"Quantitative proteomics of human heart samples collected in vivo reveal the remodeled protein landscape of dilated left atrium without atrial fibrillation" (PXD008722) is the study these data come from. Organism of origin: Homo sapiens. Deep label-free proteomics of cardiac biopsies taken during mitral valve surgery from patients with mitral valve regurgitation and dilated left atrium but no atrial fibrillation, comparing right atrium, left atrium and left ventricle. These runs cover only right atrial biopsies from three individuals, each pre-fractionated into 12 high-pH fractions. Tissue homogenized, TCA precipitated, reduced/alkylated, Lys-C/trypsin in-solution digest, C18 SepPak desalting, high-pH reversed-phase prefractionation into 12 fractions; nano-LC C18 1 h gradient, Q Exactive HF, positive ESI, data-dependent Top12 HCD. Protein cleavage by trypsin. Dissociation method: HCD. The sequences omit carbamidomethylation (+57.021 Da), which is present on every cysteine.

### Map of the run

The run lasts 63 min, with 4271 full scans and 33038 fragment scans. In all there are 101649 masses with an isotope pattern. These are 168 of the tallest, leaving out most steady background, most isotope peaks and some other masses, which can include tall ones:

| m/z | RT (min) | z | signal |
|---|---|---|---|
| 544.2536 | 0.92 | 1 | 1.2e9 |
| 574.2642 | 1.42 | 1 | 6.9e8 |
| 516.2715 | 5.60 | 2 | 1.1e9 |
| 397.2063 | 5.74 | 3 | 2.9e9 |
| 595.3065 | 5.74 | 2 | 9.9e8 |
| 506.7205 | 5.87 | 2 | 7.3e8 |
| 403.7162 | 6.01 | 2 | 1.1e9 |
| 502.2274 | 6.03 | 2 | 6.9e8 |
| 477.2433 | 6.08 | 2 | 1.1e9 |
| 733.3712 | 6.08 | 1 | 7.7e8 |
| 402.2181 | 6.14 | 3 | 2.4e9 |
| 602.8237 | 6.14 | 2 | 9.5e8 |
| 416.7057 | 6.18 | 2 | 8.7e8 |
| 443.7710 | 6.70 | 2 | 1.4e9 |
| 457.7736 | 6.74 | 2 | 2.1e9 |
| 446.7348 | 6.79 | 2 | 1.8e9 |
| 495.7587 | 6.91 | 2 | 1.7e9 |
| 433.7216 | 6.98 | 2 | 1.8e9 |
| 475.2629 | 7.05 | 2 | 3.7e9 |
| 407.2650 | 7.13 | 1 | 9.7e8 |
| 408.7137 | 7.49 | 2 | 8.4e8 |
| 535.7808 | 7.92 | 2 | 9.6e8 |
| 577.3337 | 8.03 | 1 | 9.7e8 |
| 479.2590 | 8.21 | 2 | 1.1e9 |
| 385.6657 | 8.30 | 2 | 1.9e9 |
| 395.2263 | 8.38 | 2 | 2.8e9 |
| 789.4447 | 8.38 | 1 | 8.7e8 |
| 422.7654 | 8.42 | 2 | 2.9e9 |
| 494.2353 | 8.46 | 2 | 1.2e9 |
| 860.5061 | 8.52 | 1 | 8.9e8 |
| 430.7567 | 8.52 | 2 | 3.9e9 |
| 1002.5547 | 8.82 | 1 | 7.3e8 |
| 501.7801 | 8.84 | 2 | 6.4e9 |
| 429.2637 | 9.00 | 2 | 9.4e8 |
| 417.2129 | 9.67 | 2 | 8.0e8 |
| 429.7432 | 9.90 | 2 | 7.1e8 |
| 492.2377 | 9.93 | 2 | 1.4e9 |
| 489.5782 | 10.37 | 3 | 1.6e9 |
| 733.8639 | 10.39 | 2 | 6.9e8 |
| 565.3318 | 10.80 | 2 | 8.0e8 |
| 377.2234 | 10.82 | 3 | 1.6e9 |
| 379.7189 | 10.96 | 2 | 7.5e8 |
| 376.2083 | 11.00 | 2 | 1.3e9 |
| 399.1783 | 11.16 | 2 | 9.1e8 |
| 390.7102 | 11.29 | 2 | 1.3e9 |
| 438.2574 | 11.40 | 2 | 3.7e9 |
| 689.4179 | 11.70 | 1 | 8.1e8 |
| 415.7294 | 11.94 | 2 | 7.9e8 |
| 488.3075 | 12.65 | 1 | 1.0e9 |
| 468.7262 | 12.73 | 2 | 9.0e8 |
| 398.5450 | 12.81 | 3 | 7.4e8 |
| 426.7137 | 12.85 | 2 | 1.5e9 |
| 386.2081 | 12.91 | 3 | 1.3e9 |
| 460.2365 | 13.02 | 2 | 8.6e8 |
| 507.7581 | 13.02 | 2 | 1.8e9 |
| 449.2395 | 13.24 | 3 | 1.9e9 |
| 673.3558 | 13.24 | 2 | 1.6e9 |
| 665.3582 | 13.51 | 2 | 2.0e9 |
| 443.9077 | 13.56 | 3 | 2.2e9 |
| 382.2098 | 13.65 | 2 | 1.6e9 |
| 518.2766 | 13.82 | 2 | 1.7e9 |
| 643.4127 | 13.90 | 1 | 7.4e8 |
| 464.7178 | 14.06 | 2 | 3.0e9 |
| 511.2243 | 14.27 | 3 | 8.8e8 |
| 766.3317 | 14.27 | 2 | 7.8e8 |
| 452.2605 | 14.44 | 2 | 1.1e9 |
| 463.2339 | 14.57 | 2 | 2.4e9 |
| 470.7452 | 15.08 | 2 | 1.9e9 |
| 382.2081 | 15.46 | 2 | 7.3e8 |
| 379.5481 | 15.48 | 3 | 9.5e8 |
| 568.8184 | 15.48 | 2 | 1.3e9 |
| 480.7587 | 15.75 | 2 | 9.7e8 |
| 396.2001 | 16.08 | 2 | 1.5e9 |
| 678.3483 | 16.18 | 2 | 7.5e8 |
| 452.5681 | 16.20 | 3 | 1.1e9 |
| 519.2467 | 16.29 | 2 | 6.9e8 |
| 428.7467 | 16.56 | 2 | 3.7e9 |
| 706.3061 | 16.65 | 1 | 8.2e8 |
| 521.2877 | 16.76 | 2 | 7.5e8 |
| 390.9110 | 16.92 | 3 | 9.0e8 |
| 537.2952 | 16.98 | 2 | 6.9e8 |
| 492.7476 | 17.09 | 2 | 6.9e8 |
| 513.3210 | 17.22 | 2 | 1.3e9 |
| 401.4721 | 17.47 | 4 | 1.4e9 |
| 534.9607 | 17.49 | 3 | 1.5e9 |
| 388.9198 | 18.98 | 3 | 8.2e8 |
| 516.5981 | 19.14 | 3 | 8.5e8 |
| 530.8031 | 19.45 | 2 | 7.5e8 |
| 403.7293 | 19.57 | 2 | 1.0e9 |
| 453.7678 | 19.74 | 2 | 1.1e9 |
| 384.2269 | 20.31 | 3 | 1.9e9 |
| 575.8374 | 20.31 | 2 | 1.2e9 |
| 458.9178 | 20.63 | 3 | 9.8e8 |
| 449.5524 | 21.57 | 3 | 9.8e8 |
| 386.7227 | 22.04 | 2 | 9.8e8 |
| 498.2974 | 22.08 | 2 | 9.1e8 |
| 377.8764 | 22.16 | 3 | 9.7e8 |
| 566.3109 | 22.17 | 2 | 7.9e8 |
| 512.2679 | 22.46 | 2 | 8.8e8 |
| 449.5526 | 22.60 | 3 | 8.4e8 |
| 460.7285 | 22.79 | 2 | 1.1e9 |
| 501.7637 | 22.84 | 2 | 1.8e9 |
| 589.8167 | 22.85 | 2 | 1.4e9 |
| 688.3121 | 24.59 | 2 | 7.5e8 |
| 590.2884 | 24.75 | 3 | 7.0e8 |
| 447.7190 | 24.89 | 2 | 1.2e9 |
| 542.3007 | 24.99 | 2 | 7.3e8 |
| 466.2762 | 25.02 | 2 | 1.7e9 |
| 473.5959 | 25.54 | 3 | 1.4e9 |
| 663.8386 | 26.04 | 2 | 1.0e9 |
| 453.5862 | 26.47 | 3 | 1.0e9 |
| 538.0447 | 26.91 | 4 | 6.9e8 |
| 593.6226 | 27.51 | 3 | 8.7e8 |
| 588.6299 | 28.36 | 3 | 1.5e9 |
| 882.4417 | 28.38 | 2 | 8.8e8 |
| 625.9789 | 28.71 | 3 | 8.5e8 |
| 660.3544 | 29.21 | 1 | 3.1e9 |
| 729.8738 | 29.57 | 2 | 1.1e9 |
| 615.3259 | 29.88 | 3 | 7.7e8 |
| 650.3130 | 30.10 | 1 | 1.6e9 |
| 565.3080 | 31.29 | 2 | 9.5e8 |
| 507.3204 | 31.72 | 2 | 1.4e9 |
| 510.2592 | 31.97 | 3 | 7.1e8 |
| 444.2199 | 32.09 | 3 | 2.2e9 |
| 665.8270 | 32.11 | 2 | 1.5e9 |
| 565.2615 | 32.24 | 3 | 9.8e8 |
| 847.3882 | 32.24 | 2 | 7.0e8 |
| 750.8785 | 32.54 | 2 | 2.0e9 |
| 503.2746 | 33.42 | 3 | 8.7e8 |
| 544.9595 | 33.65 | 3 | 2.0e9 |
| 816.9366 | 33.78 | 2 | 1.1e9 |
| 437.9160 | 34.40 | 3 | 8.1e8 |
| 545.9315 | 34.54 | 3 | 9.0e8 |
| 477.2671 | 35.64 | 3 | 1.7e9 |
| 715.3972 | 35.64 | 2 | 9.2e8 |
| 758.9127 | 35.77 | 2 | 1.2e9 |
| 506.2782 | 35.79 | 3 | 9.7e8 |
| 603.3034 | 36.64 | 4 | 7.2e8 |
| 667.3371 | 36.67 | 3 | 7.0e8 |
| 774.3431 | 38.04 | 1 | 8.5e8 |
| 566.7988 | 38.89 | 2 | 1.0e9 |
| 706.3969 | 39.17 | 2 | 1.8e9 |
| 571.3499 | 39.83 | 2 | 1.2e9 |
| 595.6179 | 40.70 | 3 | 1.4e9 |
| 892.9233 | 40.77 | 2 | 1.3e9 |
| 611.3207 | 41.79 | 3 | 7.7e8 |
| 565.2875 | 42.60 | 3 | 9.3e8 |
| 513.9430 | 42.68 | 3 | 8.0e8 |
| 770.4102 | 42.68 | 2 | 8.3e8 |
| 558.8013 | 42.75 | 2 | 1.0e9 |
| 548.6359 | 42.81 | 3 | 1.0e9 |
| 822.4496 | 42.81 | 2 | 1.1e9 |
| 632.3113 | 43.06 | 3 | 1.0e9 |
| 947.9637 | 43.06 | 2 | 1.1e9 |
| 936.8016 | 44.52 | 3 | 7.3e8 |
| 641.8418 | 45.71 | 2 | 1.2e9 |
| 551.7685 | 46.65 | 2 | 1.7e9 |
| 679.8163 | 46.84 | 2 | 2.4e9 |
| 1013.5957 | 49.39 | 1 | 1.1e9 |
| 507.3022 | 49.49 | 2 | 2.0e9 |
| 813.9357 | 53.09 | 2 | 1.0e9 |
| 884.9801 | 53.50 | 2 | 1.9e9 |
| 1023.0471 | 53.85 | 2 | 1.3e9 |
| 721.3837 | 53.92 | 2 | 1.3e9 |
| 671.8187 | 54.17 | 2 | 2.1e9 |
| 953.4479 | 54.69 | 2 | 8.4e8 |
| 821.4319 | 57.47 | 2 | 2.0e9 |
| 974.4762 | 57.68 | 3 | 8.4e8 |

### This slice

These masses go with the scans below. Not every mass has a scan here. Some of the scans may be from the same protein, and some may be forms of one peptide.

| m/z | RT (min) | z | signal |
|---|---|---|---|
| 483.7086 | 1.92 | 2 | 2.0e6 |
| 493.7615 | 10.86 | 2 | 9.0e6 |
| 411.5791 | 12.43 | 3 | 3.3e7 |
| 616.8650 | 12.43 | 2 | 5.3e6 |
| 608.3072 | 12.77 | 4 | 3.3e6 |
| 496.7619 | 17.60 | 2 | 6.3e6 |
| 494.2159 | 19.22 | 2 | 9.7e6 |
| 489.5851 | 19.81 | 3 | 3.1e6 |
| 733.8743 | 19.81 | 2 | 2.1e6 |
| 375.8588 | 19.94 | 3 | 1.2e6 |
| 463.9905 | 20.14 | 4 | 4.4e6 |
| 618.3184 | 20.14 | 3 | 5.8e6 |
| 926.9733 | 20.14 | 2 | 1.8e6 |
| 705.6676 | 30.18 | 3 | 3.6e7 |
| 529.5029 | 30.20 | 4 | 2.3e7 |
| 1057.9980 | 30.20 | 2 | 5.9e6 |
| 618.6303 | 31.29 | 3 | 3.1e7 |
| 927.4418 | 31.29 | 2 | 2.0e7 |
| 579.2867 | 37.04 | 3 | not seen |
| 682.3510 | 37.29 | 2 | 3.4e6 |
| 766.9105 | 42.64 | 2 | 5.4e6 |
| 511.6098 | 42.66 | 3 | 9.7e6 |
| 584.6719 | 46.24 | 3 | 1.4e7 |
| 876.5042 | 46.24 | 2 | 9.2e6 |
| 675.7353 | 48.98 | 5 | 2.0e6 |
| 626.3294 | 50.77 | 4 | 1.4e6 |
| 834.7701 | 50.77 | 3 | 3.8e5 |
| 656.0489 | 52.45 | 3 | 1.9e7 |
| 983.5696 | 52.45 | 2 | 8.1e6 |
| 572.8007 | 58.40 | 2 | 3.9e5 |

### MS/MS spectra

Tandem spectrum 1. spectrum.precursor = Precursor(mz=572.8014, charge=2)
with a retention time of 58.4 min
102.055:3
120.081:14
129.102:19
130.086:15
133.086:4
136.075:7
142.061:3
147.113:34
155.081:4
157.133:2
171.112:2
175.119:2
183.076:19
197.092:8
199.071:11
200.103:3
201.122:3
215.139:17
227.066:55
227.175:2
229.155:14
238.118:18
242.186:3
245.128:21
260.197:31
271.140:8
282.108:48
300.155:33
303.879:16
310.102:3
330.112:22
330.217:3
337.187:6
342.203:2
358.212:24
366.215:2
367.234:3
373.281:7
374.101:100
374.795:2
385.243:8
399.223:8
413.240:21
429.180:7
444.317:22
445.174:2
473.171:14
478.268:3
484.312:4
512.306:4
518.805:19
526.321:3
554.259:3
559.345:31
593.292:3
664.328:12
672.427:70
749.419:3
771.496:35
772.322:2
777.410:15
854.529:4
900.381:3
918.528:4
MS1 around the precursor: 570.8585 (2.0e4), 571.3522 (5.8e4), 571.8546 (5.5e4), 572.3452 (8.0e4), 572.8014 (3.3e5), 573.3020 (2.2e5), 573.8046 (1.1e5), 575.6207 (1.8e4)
Peptide: no peptide assigned

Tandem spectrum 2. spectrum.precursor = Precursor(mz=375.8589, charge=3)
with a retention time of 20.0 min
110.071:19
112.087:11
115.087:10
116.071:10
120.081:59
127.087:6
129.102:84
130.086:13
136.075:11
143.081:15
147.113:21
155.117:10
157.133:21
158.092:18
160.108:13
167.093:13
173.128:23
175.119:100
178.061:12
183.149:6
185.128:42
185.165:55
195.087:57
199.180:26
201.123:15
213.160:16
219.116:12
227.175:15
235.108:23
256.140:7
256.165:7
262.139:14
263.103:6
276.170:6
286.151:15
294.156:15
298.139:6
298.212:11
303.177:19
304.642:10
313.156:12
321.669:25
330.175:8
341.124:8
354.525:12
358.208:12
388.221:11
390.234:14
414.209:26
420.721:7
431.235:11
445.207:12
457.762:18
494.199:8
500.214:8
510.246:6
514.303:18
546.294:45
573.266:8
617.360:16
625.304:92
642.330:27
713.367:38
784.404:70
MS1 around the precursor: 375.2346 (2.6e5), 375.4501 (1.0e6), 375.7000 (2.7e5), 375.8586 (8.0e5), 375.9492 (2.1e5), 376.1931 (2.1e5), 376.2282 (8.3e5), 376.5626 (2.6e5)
Peptide: M(+15.99)VDFAGVKDK
Certainty: 0.90
Close rivals: nothing close
Peak assignments: 120.081 [Imm-F]; 129.102 [y1-H2O]; 130.086 [y1-NH3]; 147.113 [y1]; 219.116 [a2]; 262.139 [y2]; 298.139 [b3-CH4SO]; 354.525 [precursor-CH4SO^3+]; 390.234 [y3]; 431.235 [y8-H2O^2+]; 445.207 [b4-CH4SO]; 573.266 [b6-CH4SO]; 617.360 [y6]

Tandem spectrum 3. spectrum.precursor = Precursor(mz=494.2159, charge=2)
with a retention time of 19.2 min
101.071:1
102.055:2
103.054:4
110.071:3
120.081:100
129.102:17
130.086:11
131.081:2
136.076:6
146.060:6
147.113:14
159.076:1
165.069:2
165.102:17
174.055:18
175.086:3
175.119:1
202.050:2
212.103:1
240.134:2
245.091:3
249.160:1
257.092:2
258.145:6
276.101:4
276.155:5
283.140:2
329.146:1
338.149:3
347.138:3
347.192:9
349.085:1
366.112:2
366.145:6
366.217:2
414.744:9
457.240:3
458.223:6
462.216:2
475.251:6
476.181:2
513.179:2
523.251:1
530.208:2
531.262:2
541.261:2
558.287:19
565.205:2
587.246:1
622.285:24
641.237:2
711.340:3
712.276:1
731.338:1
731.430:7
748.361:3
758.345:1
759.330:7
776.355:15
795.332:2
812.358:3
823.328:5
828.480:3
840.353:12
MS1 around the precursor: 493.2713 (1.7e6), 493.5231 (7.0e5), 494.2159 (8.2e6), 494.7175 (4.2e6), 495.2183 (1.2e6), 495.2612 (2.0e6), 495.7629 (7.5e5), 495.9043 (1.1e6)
Peptide: FW(+31.99)M(+15.99)QAEK
Certainty: 0.90
Close rivals: nothing close
Peak assignments: 101.071 [Imm-Q]; 102.055 [Imm-E]; 120.081 [Imm-F]; 129.102 [y1-H2O]; 130.086 [y1-NH3]; 147.113 [y1]; 258.145 [y2-H2O]; 276.101 [int. M(+15.99)Q]; 276.155 [y2]; 329.146 [int. QAE]; 338.149 [a2]; 347.138 [int. M(+15.99)QA]; 347.192 [y3]; 366.112 [int. W(+31.99)M(+15.99)]; 366.145 [b2]; 457.240 [y4-H2O]; 458.223 [y4-NH3]; 462.216 [precursor-CH4SO^2+]; 475.251 [y4]; 476.181 [int. M(+15.99)QAE]; 513.179 [b3]; 558.287 [y5-CH4SO]; 565.205 [int. W(+31.99)M(+15.99)QA]; 622.285 [y5]; 641.237 [b4]; 712.276 [b5]; 776.355 [y6-CH4SO]; 823.328 [y6-NH3]; 840.353 [y6]

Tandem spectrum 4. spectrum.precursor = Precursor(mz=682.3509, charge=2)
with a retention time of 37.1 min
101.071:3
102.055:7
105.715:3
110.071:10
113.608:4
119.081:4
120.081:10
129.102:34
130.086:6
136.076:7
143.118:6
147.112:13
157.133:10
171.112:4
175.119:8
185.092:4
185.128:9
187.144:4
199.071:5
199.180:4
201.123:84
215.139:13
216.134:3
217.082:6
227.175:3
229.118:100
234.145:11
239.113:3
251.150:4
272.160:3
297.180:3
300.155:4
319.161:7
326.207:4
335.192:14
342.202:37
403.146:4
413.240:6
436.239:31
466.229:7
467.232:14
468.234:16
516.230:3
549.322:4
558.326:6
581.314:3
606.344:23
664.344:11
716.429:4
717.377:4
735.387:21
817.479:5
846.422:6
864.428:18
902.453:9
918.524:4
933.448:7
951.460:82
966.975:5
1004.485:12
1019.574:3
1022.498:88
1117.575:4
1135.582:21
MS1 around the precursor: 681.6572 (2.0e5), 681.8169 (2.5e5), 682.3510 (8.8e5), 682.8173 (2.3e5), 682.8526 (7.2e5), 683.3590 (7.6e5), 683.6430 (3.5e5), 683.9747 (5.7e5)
Peptide: N(+0.98)LLASEEGITTSK
Certainty: 0.98
Close rivals: nothing close
Peak assignments: 102.055 [Imm-E]; 129.102 [y1-H2O]; 130.086 [y1-NH3]; 143.118 [int. GI-CO]; 147.112 [y1]; 157.133 [int. LA-CO]; 171.112 [int. GI]; 185.128 [int. LA]; 187.144 [int. IT-CO]; 199.071 [int. SE-H2O]; 199.180 [int. LL-CO]; 201.123 [a2]; 215.139 [int. IT]; 216.134 [y2-H2O]; 217.082 [int. SE]; 227.175 [int. LL]; 229.118 [b2]; 234.145 [y2]; 272.160 [int. LAS]; 300.155 [int. EGI]; 335.192 [y3]; 342.202 [b3]; 403.146 [int. SEEG]; 413.240 [b4]; 436.239 [y4]; 467.232 [y9-H2O^2+]; 549.322 [y5]; 606.344 [y6]; 717.377 [y7-H2O]; 735.387 [y7]; 846.422 [y8-H2O]; 864.428 [y8]; 933.448 [y9-H2O]; 951.460 [y9]; 1004.485 [y10-H2O]; 1022.498 [y10]; 1117.575 [y11-H2O]; 1135.582 [y11]

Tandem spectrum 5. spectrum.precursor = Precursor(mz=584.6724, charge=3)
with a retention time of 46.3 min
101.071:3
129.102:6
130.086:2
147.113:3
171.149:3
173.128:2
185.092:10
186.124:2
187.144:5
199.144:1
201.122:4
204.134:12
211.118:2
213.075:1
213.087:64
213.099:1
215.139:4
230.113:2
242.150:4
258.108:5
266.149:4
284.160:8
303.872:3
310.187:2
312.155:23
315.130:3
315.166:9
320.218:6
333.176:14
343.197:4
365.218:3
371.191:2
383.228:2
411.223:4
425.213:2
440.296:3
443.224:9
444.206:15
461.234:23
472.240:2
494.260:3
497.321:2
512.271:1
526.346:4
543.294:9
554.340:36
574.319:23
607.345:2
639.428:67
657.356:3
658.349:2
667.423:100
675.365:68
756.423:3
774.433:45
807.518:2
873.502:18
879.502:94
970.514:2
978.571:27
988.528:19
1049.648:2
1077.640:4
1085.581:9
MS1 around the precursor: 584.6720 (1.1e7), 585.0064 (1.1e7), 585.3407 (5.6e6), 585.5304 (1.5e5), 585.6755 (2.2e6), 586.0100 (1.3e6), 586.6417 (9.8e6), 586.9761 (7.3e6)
Peptide: ARVLGGLPDVVTIQEGK
Certainty: 0.99
Close rivals: nothing close
Peak assignments: 101.071 [Imm-Q]; 129.102 [y1-H2O]; 130.086 [y1-NH3]; 147.113 [y1]; 171.149 [int. VV-CO]; 173.128 [int. VT-CO]; 185.092 [int. PD-CO]; 186.124 [y2-H2O]; 187.144 [int. TI-CO]; 199.144 [int. VV]; 201.122 [int. VT]; 204.134 [y2]; 211.118 [b2-NH3]; 213.087 [int. PD]; 215.139 [int. TI]; 230.113 [int. QE-CO]; 242.150 [int. IQ]; 258.108 [int. QE]; 310.187 [b3-NH3]; 312.155 [int. PDV]; 315.130 [int. QEG]; 315.166 [y3-H2O]; 333.176 [y3]; 343.197 [int. TIQ]; 371.191 [int. IQE]; 411.223 [int. PDVV]; 440.296 [b4]; 443.224 [y4-H2O]; 444.206 [y4-NH3]; 461.234 [y4]; 472.240 [int. TIQE]; 497.321 [b5]; 512.271 [int. PDVVT]; 526.346 [a6]; 543.294 [y10^2+]; 554.340 [b6]; 574.319 [y5]; 639.428 [a7]; 657.356 [y6-H2O]; 667.423 [b7]; 675.365 [y6]; 756.423 [y7-H2O]; 774.433 [y7]; 873.502 [y8]; 879.502 [b9]; 970.514 [y9-H2O]; 978.571 [b10]; 988.528 [y9]; 1049.648 [a11]; 1077.640 [b11]; 1085.581 [y10]

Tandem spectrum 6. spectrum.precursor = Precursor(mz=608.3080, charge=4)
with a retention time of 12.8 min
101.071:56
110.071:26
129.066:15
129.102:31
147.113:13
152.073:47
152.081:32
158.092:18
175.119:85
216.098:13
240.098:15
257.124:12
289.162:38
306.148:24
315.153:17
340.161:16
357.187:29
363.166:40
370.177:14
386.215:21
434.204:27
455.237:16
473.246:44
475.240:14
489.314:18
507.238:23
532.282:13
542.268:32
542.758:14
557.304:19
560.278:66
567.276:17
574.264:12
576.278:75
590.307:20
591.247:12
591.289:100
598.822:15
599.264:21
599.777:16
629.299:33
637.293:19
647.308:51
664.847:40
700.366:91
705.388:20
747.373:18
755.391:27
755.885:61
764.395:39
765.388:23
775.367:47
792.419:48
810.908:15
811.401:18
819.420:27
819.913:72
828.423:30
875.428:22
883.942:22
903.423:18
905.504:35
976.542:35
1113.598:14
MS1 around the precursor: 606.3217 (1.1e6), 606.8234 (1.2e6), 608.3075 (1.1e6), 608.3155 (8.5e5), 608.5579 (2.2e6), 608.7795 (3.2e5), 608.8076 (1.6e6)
Peptide: RASASSSQQQASQHALSSEVSRK
Certainty: 0.99
Close rivals: nothing close
Peak assignments: 101.071 [Imm-Q]; 110.071 [Imm-H]; 129.102 [y1-H2O]; 147.113 [y1]; 158.092 [b3^2+]; 216.098 [int. SQ]; 257.124 [int. QQ]; 315.153 [b7-H2O^2+]; 386.215 [b4]; 455.237 [b5-H2O]; 473.246 [b5]; 489.314 [y4]; 507.238 [b10-H2O^2+]; 532.282 [a6]; 542.268 [b6-H2O]; 542.758 [b11-H2O^2+]; 557.304 [y10^2+]; 560.278 [b6]; 629.299 [b7-H2O]; 647.308 [b7]; 664.847 [y12^2+]; 700.366 [y13^2+]; 705.388 [y6]; 747.373 [a8]; 755.391 [y14-H2O^2+]; 755.885 [y14-NH3^2+]; 764.395 [y14^2+]; 775.367 [b8]; 792.419 [y7]; 819.420 [y15-H2O^2+]; 828.423 [y15^2+]; 875.428 [a9]; 883.942 [y16-NH3^2+]; 903.423 [b9]; 905.504 [y8]; 976.542 [y9]; 1113.598 [y10]

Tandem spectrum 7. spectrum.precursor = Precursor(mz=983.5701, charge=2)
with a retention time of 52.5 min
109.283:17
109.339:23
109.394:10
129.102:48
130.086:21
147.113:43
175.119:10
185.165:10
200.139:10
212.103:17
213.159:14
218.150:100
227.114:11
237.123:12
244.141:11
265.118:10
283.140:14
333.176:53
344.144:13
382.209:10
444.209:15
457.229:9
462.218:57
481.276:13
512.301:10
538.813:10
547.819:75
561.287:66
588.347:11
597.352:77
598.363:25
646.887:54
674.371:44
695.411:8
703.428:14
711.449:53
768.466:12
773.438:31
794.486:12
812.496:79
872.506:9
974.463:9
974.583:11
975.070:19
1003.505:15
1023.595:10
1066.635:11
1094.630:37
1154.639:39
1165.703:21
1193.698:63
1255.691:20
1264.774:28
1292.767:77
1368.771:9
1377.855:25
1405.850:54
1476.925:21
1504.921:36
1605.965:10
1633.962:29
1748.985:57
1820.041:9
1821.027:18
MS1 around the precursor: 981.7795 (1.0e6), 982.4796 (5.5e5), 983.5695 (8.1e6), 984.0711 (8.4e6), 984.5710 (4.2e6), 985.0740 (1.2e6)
Peptide: SRQLLLTPNAVVIVEDAK
Certainty: 0.99
Close rivals: nothing close
Peak assignments: 129.102 [y1-H2O]; 130.086 [y1-NH3]; 147.113 [y1]; 185.165 [int. VI-CO]; 200.139 [y2-H2O]; 212.103 [int. PN]; 213.159 [int. VI]; 218.150 [y2]; 227.114 [b2-NH3]; 244.141 [b2]; 283.140 [int. PNA]; 333.176 [y3]; 344.144 [int. VED]; 382.209 [int. PNAV]; 444.209 [y4-H2O]; 457.229 [int. IVED]; 462.218 [y4]; 481.276 [int. PNAVV]; 512.301 [b9^2+]; 538.813 [b10-H2O^2+]; 547.819 [b10^2+]; 561.287 [y5]; 588.347 [b11-H2O^2+]; 597.352 [b11^2+]; 598.363 [b5]; 646.887 [b12^2+]; 674.371 [y6]; 703.428 [b13^2+]; 711.449 [b6]; 773.438 [y7]; 794.486 [b7-H2O]; 812.496 [b7]; 872.506 [y8]; 1023.595 [b9]; 1066.635 [a10]; 1094.630 [b10]; 1154.639 [y11]; 1165.703 [a11]; 1193.698 [b11]; 1255.691 [y12]; 1264.774 [a12]; 1292.767 [b12]; 1368.771 [y13]; 1377.855 [a13]; 1405.850 [b13]; 1476.925 [a14]; 1504.921 [b14]; 1605.965 [a15]; 1633.962 [b15]; 1748.985 [b16]

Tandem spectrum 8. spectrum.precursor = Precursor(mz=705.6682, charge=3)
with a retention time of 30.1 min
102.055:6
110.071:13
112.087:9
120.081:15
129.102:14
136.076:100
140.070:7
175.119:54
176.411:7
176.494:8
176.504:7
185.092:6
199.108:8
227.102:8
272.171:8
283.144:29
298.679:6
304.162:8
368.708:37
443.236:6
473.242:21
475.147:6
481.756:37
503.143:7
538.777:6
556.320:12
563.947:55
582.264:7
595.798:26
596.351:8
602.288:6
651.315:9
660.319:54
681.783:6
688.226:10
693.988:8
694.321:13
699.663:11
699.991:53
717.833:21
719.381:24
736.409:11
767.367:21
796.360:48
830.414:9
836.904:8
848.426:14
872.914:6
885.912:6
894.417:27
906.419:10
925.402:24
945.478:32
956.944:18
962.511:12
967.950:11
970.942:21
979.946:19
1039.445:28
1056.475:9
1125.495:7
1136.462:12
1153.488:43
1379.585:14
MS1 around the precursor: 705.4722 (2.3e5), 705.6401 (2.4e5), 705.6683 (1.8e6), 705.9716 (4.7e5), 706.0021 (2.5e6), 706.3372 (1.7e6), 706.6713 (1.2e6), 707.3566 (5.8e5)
Peptide: YFDRVDENNPEYLRER
Certainty: 0.99
Close rivals: nothing close
Peak assignments: 102.055 [Imm-E]; 112.087 [Imm-R-NH3]; 120.081 [Imm-F]; 136.076 [Imm-Y]; 175.119 [y1]; 199.108 [int. PE-CO]; 227.102 [int. PE]; 283.144 [a2]; 304.162 [y2]; 368.708 [y5^2+]; 443.236 [y3-NH3]; 473.242 [y7-NH3^2+]; 481.756 [y7^2+]; 538.777 [y8^2+]; 556.320 [y4-NH3]; 563.947 [y13^3+]; 582.264 [b4]; 595.798 [y9^2+]; 602.288 [y14^3+]; 651.315 [y10-H2O^2+]; 660.319 [y10^2+]; 681.783 [b11-NH3^2+]; 699.663 [precursor-H2O^3+]; 699.991 [precursor-NH3^3+]; 717.833 [y11^2+]; 719.381 [y5-NH3]; 736.409 [y5]; 767.367 [y12^2+]; 796.360 [b6]; 836.904 [y13-NH3^2+]; 848.426 [y6-NH3]; 894.417 [y14-NH3^2+]; 906.419 [b14^2+]; 925.402 [b7]; 945.478 [y7-NH3]; 962.511 [y7]; 967.950 [y15-NH3^2+]; 970.942 [b15^2+]; 1039.445 [b8]; 1125.495 [a9]; 1136.462 [b9-NH3]; 1153.488 [b9]; 1379.585 [b11]

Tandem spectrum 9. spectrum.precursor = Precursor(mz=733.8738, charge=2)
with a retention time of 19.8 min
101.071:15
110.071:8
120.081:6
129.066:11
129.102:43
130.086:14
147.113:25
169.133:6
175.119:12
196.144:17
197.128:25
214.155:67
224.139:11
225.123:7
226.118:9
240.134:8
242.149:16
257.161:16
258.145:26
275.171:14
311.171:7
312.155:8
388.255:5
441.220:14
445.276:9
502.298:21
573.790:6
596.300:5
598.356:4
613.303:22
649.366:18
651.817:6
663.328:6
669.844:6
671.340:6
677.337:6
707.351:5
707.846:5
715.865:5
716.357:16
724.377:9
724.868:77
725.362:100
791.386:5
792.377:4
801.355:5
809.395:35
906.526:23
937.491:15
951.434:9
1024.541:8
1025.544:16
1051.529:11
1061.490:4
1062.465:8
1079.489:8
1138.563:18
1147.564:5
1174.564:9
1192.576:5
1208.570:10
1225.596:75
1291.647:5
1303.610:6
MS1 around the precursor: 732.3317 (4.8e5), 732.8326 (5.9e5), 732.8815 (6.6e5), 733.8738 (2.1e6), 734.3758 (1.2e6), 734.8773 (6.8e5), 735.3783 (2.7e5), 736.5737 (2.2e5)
Peptide: QISSNKCFGGLQK
Certainty: 0.99
Close rivals: nothing close
Peak assignments: 101.071 [a1]; 120.081 [Imm-F]; 129.102 [y1-H2O]; 130.086 [y1-NH3]; 147.113 [y1]; 214.155 [a2]; 224.139 [b2-H2O]; 225.123 [b2-NH3]; 242.149 [b2]; 257.161 [y2-H2O]; 258.145 [y2-NH3]; 275.171 [y2]; 311.171 [b3-H2O]; 312.155 [b3-NH3]; 388.255 [y3]; 445.276 [y4]; 502.298 [y5]; 613.303 [y11^2+]; 649.366 [y6]; 651.817 [b12-H2O^2+]; 669.844 [y12^2+]; 724.868 [precursor-H2O^2+]; 725.362 [precursor-NH3^2+]; 792.377 [y7-NH3]; 801.355 [b7-NH3]; 809.395 [y7]; 937.491 [y8]; 1051.529 [y9]; 1061.490 [b10-H2O]; 1062.465 [b10-NH3]; 1079.489 [b10]; 1138.563 [y10]; 1174.564 [b11-H2O]; 1192.576 [b11]; 1208.570 [y11-NH3]; 1225.596 [y11]; 1303.610 [b12-NH3]

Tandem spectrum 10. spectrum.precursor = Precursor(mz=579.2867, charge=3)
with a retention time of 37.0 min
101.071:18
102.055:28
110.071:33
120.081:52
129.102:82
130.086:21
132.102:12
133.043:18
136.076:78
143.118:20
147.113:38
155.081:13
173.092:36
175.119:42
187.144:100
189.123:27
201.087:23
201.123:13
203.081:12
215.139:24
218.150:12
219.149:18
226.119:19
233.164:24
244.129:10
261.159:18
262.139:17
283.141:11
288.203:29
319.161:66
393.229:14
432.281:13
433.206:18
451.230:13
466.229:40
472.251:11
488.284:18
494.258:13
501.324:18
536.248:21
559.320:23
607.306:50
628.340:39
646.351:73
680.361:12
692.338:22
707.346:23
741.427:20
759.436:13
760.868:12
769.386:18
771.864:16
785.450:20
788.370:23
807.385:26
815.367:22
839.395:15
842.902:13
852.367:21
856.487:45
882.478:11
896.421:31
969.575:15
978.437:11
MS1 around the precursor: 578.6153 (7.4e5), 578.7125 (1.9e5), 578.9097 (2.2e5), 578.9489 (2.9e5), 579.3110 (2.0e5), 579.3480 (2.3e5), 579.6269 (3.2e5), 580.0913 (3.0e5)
Peptide: TAGPQSQVLCGVVM(+15.99)DR picked at isotope +2
Certainty: 0.65
Close rivals: another sequence or form (0.35)
Peak assignments: 101.071 [Imm-Q]; 133.043 [Imm-C(cam)]; 155.081 [b2-H2O]; 173.092 [b2]; 175.119 [y1]; 472.251 [y4-CH4SO]; 536.248 [y4]; 628.340 [y6-CH4SO]; 692.338 [y6]; 769.386 [b8]; 788.370 [y7-CH4SO]; 852.367 [y7]; 882.478 [b9]

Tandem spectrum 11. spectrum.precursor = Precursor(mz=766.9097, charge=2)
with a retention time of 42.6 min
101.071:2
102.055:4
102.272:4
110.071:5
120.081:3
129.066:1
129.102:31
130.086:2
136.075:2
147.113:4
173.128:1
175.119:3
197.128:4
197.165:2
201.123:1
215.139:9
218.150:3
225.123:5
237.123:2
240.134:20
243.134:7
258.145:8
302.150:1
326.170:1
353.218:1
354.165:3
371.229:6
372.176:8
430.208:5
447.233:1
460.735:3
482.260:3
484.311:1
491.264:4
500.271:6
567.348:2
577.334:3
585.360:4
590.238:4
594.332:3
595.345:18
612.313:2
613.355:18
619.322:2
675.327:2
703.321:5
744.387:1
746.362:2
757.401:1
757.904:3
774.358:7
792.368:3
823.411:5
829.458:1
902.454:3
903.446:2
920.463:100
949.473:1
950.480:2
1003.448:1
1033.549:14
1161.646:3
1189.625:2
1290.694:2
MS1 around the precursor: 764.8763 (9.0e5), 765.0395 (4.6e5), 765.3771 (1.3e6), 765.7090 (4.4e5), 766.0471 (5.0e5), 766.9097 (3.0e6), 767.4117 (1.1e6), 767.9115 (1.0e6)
Peptide: ELEKIPGFQCLAK
Certainty: 0.99
Close rivals: nothing close
Peak assignments: 101.071 [Imm-Q]; 102.055 [a1]; 120.081 [Imm-F]; 129.102 [y1-H2O]; 130.086 [y1-NH3]; 147.113 [y1]; 201.123 [y2-NH3]; 215.139 [a2]; 218.150 [y2]; 225.123 [b2-H2O]; 240.134 [int. EK-H2O]; 243.134 [b2]; 258.145 [int. EK]; 302.150 [int. PGF]; 353.218 [int. LEK-H2O]; 354.165 [b3-H2O]; 371.229 [int. LEK]; 372.176 [b3]; 430.208 [int. PGFQ]; 460.735 [y8^2+]; 482.260 [b4-H2O]; 484.311 [int. LEKI]; 491.264 [y4]; 500.271 [b4]; 585.360 [a5]; 590.238 [int. PGFQC]; 595.345 [b5-H2O]; 613.355 [b5]; 619.322 [y5]; 703.321 [int. PGFQCL]; 757.904 [precursor-H2O^2+]; 823.411 [y7]; 903.446 [y8-NH3]; 920.463 [y8]; 1033.549 [y9]; 1161.646 [y10]; 1290.694 [y11]

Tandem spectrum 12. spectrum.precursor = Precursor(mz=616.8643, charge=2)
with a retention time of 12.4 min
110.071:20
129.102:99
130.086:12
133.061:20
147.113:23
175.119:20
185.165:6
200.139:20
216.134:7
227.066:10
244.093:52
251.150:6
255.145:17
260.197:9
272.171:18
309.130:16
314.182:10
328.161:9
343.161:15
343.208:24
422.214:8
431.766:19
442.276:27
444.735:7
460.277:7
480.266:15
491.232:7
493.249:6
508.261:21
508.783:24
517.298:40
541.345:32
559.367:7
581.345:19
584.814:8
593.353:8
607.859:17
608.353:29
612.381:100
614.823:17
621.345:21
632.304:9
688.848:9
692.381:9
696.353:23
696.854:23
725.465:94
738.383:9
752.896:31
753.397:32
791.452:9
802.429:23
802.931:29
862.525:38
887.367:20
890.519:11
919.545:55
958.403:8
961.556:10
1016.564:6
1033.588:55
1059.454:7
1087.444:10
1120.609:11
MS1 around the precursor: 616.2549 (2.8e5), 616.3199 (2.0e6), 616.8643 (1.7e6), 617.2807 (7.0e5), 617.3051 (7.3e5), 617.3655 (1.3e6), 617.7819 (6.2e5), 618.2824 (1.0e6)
Peptide: AKNGHLAVVAPR
Certainty: 0.99
Close rivals: nothing close
Peak assignments: 110.071 [Imm-H]; 175.119 [y1]; 200.139 [b2]; 251.150 [int. HL]; 255.145 [y2-NH3]; 272.171 [y2]; 309.130 [int. NGH]; 314.182 [b3]; 343.208 [y3]; 422.214 [int. NGHL]; 431.766 [y8^2+]; 442.276 [y4]; 460.277 [y9^2+]; 480.266 [a5]; 491.232 [b5-NH3]; 508.261 [b5]; 508.783 [y10-NH3^2+]; 517.298 [y10^2+]; 541.345 [y5]; 581.345 [y11^2+]; 593.353 [a6]; 607.859 [precursor-H2O^2+]; 608.353 [precursor-NH3^2+]; 612.381 [y6]; 621.345 [b6]; 692.381 [b7]; 725.465 [y7]; 791.452 [b8]; 862.525 [y8]; 890.519 [b9]; 919.545 [y9]; 961.556 [b10]; 1016.564 [y10-NH3]; 1033.588 [y10]

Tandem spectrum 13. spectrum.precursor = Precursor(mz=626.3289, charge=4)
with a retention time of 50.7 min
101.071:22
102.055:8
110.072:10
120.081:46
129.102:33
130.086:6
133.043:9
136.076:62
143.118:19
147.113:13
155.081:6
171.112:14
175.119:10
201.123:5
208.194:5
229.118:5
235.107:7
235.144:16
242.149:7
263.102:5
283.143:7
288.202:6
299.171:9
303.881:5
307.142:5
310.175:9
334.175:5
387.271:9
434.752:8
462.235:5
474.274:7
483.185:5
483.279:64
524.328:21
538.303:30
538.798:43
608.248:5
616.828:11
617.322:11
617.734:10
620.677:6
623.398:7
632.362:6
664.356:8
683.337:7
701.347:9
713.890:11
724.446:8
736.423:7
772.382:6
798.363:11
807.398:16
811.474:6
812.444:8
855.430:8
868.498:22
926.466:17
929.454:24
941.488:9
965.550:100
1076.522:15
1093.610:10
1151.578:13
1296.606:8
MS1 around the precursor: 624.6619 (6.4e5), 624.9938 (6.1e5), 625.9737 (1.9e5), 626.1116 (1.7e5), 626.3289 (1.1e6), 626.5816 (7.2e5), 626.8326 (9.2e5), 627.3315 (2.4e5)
Peptide: LKDDQTLDFYGIQPGSTVHVLR
Certainty: 0.99
Close rivals: nothing close
Peak assignments: 101.071 [Imm-Q]; 110.072 [Imm-H]; 120.081 [Imm-F]; 136.076 [Imm-Y]; 143.118 [int. GI-CO]; 155.081 [int. PG]; 171.112 [int. GI]; 175.119 [y1]; 201.123 [int. TV]; 229.118 [int. LD]; 235.107 [int. DF-CO]; 242.149 [int. IQ]; 263.102 [int. DF]; 288.202 [y2]; 299.171 [int. GIQ]; 334.175 [int. YGI]; 387.271 [y3]; 434.752 [y8^2+]; 462.235 [int. YGIQ]; 474.274 [y9-H2O^2+]; 483.185 [int. DFYG]; 483.279 [y9^2+]; 524.328 [y4]; 538.303 [y10-H2O^2+]; 538.798 [y10-NH3^2+]; 623.398 [y5]; 632.362 [y12^2+]; 683.337 [b6-H2O]; 701.347 [b6]; 713.890 [y13^2+]; 724.446 [y6]; 811.474 [y7]; 868.498 [y8]; 929.454 [b8]; 965.550 [y9]; 1076.522 [b9]; 1093.610 [y10]; 1296.606 [b11]

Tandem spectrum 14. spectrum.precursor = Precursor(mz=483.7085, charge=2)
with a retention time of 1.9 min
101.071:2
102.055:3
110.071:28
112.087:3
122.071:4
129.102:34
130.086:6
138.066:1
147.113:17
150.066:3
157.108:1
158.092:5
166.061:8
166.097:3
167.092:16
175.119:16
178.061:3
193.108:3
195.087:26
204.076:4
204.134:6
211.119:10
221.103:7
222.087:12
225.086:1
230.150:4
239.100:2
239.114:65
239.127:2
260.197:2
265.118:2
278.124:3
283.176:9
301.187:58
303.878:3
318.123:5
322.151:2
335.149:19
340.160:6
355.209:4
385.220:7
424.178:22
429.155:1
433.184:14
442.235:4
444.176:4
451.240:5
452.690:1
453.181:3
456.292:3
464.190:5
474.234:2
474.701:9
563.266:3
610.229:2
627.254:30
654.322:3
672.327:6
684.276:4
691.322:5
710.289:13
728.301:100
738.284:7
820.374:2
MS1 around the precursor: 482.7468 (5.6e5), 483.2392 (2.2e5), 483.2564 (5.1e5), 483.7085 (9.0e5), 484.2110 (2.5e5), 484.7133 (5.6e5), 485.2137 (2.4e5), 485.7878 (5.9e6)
Peptide: THTYECR
Certainty: 0.99
Close rivals: nothing close
Peak assignments: 102.055 [Imm-E]; 110.071 [Imm-H]; 112.087 [Imm-R-NH3]; 157.108 [y1-H2O]; 158.092 [y1-NH3]; 175.119 [y1]; 211.119 [a2]; 221.103 [b2-H2O]; 239.114 [b2]; 265.118 [int. TY]; 318.123 [y2-NH3]; 322.151 [b3-H2O]; 335.149 [y2]; 340.160 [b3]; 424.178 [y6-H2O^2+]; 433.184 [y6^2+]; 464.190 [y3]; 474.701 [precursor-H2O^2+]; 610.229 [y4-NH3]; 627.254 [y4]; 710.289 [y5-H2O]; 728.301 [y5]

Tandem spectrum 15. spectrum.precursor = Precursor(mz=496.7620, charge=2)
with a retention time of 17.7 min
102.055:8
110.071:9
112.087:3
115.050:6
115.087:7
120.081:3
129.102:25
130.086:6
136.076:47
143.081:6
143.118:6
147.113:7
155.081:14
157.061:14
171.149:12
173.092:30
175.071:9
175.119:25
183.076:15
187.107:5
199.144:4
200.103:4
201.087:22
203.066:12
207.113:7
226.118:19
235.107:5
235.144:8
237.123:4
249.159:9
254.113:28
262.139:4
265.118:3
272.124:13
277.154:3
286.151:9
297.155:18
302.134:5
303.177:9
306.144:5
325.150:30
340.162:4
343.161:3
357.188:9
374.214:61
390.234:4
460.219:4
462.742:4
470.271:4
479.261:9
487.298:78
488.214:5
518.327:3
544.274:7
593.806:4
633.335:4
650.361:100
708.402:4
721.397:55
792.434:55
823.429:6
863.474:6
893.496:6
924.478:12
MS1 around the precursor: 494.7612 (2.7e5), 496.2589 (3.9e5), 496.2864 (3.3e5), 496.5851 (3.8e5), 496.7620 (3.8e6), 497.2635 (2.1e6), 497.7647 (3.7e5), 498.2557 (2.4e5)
Peptide: EAAAYIAQR
Certainty: 0.99
Close rivals: nothing close
Peak assignments: 102.055 [a1]; 112.087 [Imm-R-NH3]; 115.087 [int. AA-CO]; 136.076 [Imm-Y]; 143.081 [int. AA]; 173.092 [a2]; 175.119 [y1]; 183.076 [b2-H2O]; 200.103 [int. AQ]; 201.087 [b2]; 207.113 [int. AY-CO]; 235.107 [int. AY]; 249.159 [int. YI-CO]; 254.113 [b3-H2O]; 272.124 [b3]; 277.154 [int. YI]; 286.151 [y2-NH3]; 303.177 [y2]; 306.144 [int. AAY]; 325.150 [b4-H2O]; 343.161 [b4]; 357.188 [y3-NH3]; 374.214 [y3]; 470.271 [y4-NH3]; 487.298 [y4]; 488.214 [b5-H2O]; 633.335 [y5-NH3]; 650.361 [y5]; 721.397 [y6]; 792.434 [y7]; 863.474 [y8]

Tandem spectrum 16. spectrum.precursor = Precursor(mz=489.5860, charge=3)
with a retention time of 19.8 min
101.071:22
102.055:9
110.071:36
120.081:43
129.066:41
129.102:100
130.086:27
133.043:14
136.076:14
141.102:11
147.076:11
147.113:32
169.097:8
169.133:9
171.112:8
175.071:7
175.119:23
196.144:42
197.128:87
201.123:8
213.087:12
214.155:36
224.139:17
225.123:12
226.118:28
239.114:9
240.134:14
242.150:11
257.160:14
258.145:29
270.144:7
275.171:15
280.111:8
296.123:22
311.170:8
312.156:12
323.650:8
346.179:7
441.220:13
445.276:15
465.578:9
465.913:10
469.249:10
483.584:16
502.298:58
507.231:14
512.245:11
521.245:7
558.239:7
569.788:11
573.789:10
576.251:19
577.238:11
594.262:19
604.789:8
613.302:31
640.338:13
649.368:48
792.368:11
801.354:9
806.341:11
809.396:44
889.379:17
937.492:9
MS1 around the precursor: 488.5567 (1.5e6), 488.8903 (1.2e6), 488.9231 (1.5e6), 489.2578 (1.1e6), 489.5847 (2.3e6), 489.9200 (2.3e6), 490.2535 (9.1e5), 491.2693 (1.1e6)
Same neutral mass as scan 9, at another charge and at about the same time. Recurring here: scan 9's y1, y2, y4, y5, y6, y7, y8 and y11^2+.
Peptide: QISSNKCFGGLQK
Certainty: 0.99
Close rivals: nothing close
Peak assignments: 101.071 [a1]; 120.081 [Imm-F]; 129.102 [y1-H2O]; 130.086 [y1-NH3]; 133.043 [Imm-C(cam)]; 147.076 [int. SS-CO]; 147.113 [y1]; 171.112 [int. GL]; 175.071 [int. SS]; 201.123 [int. IS]; 214.155 [a2]; 224.139 [b2-H2O]; 225.123 [b2-NH3]; 242.150 [b2]; 257.160 [y2-H2O]; 258.145 [y2-NH3]; 275.171 [y2]; 311.170 [b3-H2O]; 312.156 [b3-NH3]; 445.276 [y4]; 469.249 [y8^2+]; 483.584 [precursor-H2O^3+]; 502.298 [y5]; 512.245 [b5-H2O]; 569.788 [y10^2+]; 604.789 [y11-NH3^2+]; 613.302 [y11^2+]; 640.338 [b6-H2O]; 649.368 [y6]; 792.368 [y7-NH3]; 801.354 [b7-NH3]; 809.396 [y7]; 937.492 [y8]

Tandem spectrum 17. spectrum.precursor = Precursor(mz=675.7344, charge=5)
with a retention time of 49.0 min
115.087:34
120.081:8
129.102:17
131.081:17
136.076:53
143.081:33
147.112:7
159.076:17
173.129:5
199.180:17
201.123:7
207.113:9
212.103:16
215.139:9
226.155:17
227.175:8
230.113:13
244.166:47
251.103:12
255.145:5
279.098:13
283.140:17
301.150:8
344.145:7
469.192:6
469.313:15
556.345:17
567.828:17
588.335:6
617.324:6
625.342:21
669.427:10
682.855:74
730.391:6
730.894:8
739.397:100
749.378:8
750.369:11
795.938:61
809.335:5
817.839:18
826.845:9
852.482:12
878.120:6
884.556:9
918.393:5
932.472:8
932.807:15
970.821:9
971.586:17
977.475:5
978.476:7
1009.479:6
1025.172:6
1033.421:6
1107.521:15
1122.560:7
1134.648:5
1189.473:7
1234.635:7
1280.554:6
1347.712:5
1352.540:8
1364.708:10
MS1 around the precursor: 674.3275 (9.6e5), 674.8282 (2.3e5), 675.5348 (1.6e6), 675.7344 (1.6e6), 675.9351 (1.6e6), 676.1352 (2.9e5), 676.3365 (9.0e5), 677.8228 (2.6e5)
Peptide: AASAYDYGSSHGLTDSSLLLDDYSSKLSPKPK picked at isotope +1
Certainty: 0.99
Close rivals: nothing close
Peak assignments: 115.087 [a2]; 129.102 [y1-H2O]; 131.081 [int. AS-CO]; 136.076 [Imm-Y]; 143.081 [b2]; 147.112 [y1]; 159.076 [int. AS]; 173.129 [int. SL-CO]; 199.180 [int. LL-CO]; 201.123 [int. SL]; 212.103 [b3-H2O]; 215.139 [int. LT]; 226.155 [y2-H2O]; 227.175 [int. LL]; 230.113 [b3]; 244.166 [y2]; 251.103 [int. YS]; 279.098 [int. YD]; 283.140 [b4-H2O]; 301.150 [b4]; 344.145 [int. LDD]; 469.313 [y4]; 556.345 [y5]; 567.828 [y10^2+]; 625.342 [y11^2+]; 669.427 [y6]; 682.855 [y12^2+]; 730.391 [y13-H2O^2+]; 730.894 [y13-H2O^2+ iso1]; 739.397 [y13^2+]; 795.938 [y14^2+]; 826.845 [b17-H2O^2+]; 852.482 [y15^2+]; 878.120 [y25^3+]; 884.556 [y8]; 932.472 [y26^3+]; 932.807 [y26^3+ iso1]; 970.821 [y27^3+]; 971.586 [y9]; 1025.172 [y28^3+]; 1134.648 [y10]; 1280.554 [b13]; 1364.708 [y12]

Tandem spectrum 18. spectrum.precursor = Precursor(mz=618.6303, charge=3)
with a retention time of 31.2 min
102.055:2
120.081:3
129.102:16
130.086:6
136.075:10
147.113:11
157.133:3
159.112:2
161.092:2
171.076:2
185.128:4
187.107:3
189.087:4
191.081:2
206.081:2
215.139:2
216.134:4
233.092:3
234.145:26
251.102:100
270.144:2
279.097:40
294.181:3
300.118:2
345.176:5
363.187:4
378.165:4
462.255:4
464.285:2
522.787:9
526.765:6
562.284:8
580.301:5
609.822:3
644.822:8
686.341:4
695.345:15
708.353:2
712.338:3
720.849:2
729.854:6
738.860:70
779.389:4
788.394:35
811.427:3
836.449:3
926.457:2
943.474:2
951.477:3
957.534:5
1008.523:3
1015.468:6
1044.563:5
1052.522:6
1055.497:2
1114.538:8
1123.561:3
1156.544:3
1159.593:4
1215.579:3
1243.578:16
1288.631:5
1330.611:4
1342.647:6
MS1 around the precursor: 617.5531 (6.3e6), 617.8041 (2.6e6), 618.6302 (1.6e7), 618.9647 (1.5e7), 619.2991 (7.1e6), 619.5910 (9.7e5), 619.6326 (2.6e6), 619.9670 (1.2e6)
Peptide: DYVSTEDSPRLEVESK
Certainty: 0.99
Close rivals: nothing close
Peak assignments: 102.055 [Imm-E]; 129.102 [y1-H2O]; 130.086 [y1-NH3]; 136.075 [Imm-Y]; 147.113 [y1]; 159.112 [int. VS-CO]; 161.092 [int. ST-CO]; 171.076 [int. ST-H2O]; 187.107 [int. VS]; 189.087 [int. ST]; 216.134 [y2-H2O]; 234.145 [y2]; 251.102 [a2]; 279.097 [b2]; 300.118 [int. DSP]; 345.176 [y3-H2O]; 363.187 [y3]; 378.165 [b3]; 462.255 [y4]; 522.787 [y9^2+]; 580.301 [y10^2+]; 644.822 [y11^2+]; 686.341 [y12-H2O^2+]; 695.345 [y12^2+]; 729.854 [y13-H2O^2+]; 738.860 [y13^2+]; 779.389 [y14-H2O^2+]; 788.394 [y14^2+]; 957.534 [y8]; 1044.563 [y9]; 1159.593 [y10]; 1288.631 [y11]

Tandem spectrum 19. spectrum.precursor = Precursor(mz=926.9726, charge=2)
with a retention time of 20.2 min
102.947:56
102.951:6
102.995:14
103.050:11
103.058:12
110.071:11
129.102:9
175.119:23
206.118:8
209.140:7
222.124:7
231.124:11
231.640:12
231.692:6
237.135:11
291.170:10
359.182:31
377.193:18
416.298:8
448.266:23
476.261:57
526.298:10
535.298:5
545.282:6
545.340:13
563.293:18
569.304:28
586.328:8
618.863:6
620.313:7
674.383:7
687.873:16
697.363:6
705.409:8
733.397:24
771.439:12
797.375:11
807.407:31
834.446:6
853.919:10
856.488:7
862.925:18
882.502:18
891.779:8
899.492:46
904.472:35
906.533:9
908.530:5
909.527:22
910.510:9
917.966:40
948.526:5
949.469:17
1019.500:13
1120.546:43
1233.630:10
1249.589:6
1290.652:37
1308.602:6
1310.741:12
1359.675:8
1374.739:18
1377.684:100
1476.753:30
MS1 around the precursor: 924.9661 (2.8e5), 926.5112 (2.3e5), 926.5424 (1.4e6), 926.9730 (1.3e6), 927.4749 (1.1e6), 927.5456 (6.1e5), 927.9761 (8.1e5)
Peptide: (-17.03)-QKHVSGITDTEEERIK
Certainty: 0.99
Close rivals: nothing close
Peak assignments: 110.071 [Imm-H]; 129.102 [y1-H2O]; 209.140 [int. HV-CO]; 222.124 [b2-H2O]; 237.135 [int. HV]; 359.182 [b3-H2O]; 377.193 [b3]; 416.298 [y3]; 448.266 [a4]; 476.261 [b4]; 535.298 [a5]; 545.282 [b5-H2O]; 545.340 [y4]; 563.293 [b5]; 620.313 [b6]; 674.383 [y5]; 733.397 [b7]; 797.375 [b14^2+]; 807.407 [y14^2+]; 834.446 [b8]; 853.919 [b15^2+]; 904.472 [y7]; 917.966 [precursor-H2O^2+]; 949.469 [b9]; 1019.500 [y8]; 1120.546 [y9]; 1233.630 [y10]; 1290.652 [y11]; 1308.602 [b12]; 1359.675 [y12-H2O]; 1377.684 [y12]; 1476.753 [y13]

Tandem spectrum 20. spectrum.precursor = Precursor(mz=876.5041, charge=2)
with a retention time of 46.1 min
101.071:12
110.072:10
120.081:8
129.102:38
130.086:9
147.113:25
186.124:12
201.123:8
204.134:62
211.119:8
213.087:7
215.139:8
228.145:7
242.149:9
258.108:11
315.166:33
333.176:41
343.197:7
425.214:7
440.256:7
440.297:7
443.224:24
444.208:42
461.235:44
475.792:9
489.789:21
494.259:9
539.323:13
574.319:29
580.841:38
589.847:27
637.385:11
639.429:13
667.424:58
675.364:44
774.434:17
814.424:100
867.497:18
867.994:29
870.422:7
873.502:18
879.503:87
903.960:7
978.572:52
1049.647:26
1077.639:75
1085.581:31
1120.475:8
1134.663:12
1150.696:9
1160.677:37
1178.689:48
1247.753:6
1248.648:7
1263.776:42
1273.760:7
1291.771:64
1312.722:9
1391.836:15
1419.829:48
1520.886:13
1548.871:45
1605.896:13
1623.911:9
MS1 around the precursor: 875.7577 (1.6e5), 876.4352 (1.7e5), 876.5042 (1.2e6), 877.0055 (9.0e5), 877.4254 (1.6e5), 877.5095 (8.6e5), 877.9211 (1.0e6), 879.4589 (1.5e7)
Same neutral mass as scan 5, at another charge and at about the same time. Recurring here: scan 5's y2, y3, y4, y5, y6, y7, y8 and y10.
Peptide: ARVLGGLPDVVTIQEGK
Certainty: 0.99
Close rivals: nothing close
Peak assignments: 101.071 [Imm-Q]; 129.102 [y1-H2O]; 130.086 [y1-NH3]; 147.113 [y1]; 186.124 [y2-H2O]; 201.123 [int. VT]; 204.134 [y2]; 211.119 [b2-NH3]; 213.087 [int. PD]; 215.139 [int. TI]; 228.145 [b2]; 242.149 [int. IQ]; 258.108 [int. QE]; 315.166 [y3-H2O]; 333.176 [y3]; 343.197 [int. TIQ]; 440.256 [b9^2+]; 440.297 [b4]; 443.224 [y4-H2O]; 444.208 [y4-NH3]; 461.235 [y4]; 489.789 [b10^2+]; 539.323 [b11^2+]; 574.319 [y5]; 580.841 [b12-H2O^2+]; 589.847 [b12^2+]; 637.385 [b13-H2O^2+]; 639.429 [a7]; 667.424 [b7]; 675.364 [y6]; 774.434 [y7]; 867.497 [precursor-H2O^2+]; 867.994 [precursor-NH3^2+]; 873.502 [y8]; 879.503 [b9]; 978.572 [b10]; 1049.647 [a11]; 1077.639 [b11]; 1085.581 [y10]; 1150.696 [a12]; 1160.677 [b12-H2O]; 1178.689 [b12]; 1263.776 [a13]; 1273.760 [b13-H2O]; 1291.771 [b13]; 1391.836 [a14]; 1419.829 [b14]; 1520.886 [a15]; 1548.871 [b15]; 1605.896 [b16]

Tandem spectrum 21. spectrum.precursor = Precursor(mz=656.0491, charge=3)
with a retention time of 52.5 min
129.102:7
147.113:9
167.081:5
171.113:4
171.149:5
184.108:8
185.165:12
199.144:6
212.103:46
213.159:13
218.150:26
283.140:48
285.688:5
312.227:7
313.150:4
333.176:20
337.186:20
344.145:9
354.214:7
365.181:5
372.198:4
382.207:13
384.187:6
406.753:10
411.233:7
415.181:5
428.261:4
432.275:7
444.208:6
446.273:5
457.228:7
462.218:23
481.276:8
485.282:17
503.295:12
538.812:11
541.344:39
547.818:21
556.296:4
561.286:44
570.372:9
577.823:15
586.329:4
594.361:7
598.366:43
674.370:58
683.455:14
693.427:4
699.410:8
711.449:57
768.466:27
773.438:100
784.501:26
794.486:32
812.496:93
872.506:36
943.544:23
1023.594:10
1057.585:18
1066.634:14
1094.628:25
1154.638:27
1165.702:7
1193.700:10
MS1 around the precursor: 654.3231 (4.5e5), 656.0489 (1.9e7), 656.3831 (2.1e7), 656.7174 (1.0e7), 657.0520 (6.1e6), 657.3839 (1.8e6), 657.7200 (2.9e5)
Same neutral mass as scan 7, in a different charge state and at about the same time. The peaks in common include scan 7's y2, y3, y4, y5, y6, y7, y8 and y11.
Peptide: SRQLLLTPNAVVIVEDAK
Certainty: 0.99
Close rivals: nothing close
Peak assignments: 129.102 [y1-H2O]; 147.113 [y1]; 171.113 [int. AV]; 171.149 [int. VV-CO]; 184.108 [int. PN-CO]; 185.165 [int. VI-CO]; 199.144 [int. VV]; 212.103 [int. PN]; 213.159 [int. VI]; 218.150 [y2]; 283.140 [int. PNA]; 312.227 [int. VVI]; 313.150 [int. TPN]; 333.176 [y3]; 344.145 [int. VED]; 372.198 [b3]; 382.207 [int. PNAV]; 384.187 [int. TPNA]; 406.753 [b7^2+]; 415.181 [int. VEDA]; 444.208 [y4-H2O]; 446.273 [b8-H2O^2+]; 457.228 [int. IVED]; 462.218 [y4]; 481.276 [int. PNAVV]; 485.282 [b4]; 503.295 [b9-H2O^2+]; 538.812 [b10-H2O^2+]; 547.818 [b10^2+]; 561.286 [y5]; 570.372 [a5]; 577.823 [y11^2+]; 594.361 [int. PNAVVI]; 598.366 [b5]; 674.370 [y6]; 683.455 [a6]; 711.449 [b6]; 773.438 [y7]; 784.501 [a7]; 794.486 [b7-H2O]; 812.496 [b7]; 872.506 [y8]; 943.544 [y9]; 1023.594 [b9]; 1057.585 [y10]; 1066.634 [a10]; 1094.628 [b10]; 1154.638 [y11]; 1165.702 [a11]; 1193.700 [b11]

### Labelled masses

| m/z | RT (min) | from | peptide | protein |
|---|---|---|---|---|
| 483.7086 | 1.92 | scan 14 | THTYECR | POLR2B |
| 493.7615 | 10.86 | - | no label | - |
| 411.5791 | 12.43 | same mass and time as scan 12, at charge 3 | AKNGHLAVVAPR | MYO1C |
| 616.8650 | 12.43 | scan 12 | AKNGHLAVVAPR | MYO1C |
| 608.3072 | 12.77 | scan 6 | RASASSSQQQASQHALSSEVSRK | MYOM1 |
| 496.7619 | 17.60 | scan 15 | EAAAYIAQR | MYOM1 |
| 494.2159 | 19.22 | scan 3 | FW(+31.99)M(+15.99)QAEK | MYOM1 |
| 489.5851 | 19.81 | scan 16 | QISSNKCFGGLQK | ESD |
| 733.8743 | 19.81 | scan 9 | QISSNKCFGGLQK | ESD |
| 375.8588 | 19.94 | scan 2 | M(+15.99)VDFAGVKDK | COMT |
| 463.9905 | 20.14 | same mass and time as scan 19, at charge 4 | (-17.03)-QKHVSGITDTEEERIK | MYOM1 |
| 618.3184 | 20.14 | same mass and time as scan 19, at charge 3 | (-17.03)-QKHVSGITDTEEERIK | MYOM1 |
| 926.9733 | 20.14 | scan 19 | (-17.03)-QKHVSGITDTEEERIK | MYOM1 |
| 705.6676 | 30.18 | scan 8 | YFDRVDENNPEYLRER | ADD1 |
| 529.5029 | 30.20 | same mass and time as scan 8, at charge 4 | YFDRVDENNPEYLRER | ADD1 |
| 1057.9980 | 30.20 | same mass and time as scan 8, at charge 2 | YFDRVDENNPEYLRER | ADD1 |
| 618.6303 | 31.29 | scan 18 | DYVSTEDSPRLEVESK | MYOM1 |
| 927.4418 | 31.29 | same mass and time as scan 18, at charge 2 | DYVSTEDSPRLEVESK | MYOM1 |
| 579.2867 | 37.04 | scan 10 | TAGPQSQVLCGVVM(+15.99)DR picked at isotope +2 (uncertain) | ADD1, if the peptide is right |
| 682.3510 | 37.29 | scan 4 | N(+0.98)LLASEEGITTSK | MYOM1 |
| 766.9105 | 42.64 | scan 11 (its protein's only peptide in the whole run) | ELEKIPGFQCLAK | RBBP9 (rests on one peptide) |
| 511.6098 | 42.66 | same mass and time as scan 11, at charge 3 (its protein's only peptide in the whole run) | ELEKIPGFQCLAK | RBBP9 (rests on one peptide) |
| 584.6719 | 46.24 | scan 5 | ARVLGGLPDVVTIQEGK | MYOM1 |
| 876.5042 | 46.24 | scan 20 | ARVLGGLPDVVTIQEGK | MYOM1 |
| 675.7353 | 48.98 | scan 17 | AASAYDYGSSHGLTDSSLLLDDYSSKLSPKPK picked at isotope +1 | MYOM1 |
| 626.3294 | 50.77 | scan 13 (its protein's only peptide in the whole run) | LKDDQTLDFYGIQPGSTVHVLR | UBL7 (rests on one peptide) |
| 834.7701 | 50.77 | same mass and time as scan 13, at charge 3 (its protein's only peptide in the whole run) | LKDDQTLDFYGIQPGSTVHVLR | UBL7 (rests on one peptide) |
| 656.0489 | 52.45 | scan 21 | SRQLLLTPNAVVIVEDAK | MYO1C |
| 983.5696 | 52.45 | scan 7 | SRQLLLTPNAVVIVEDAK | MYO1C |
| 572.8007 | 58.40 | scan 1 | no label | - |

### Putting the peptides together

- Scans 3, 4, 5, 6, 15, 17, 18, 19 and 20: 8 peptides of Myomesin-1 (MYOM1, P52179). These scans cover residues 63-117, 145-182, 1174-1189, 1262-1268 and 1572-1588 of its 1685 residues.
- Scans 7, 12 and 21: 2 peptides of Unconventional myosin-Ic (MYO1C, O00159). These scans cover residues 937-954 and 1048-1059 of its 1063 residues.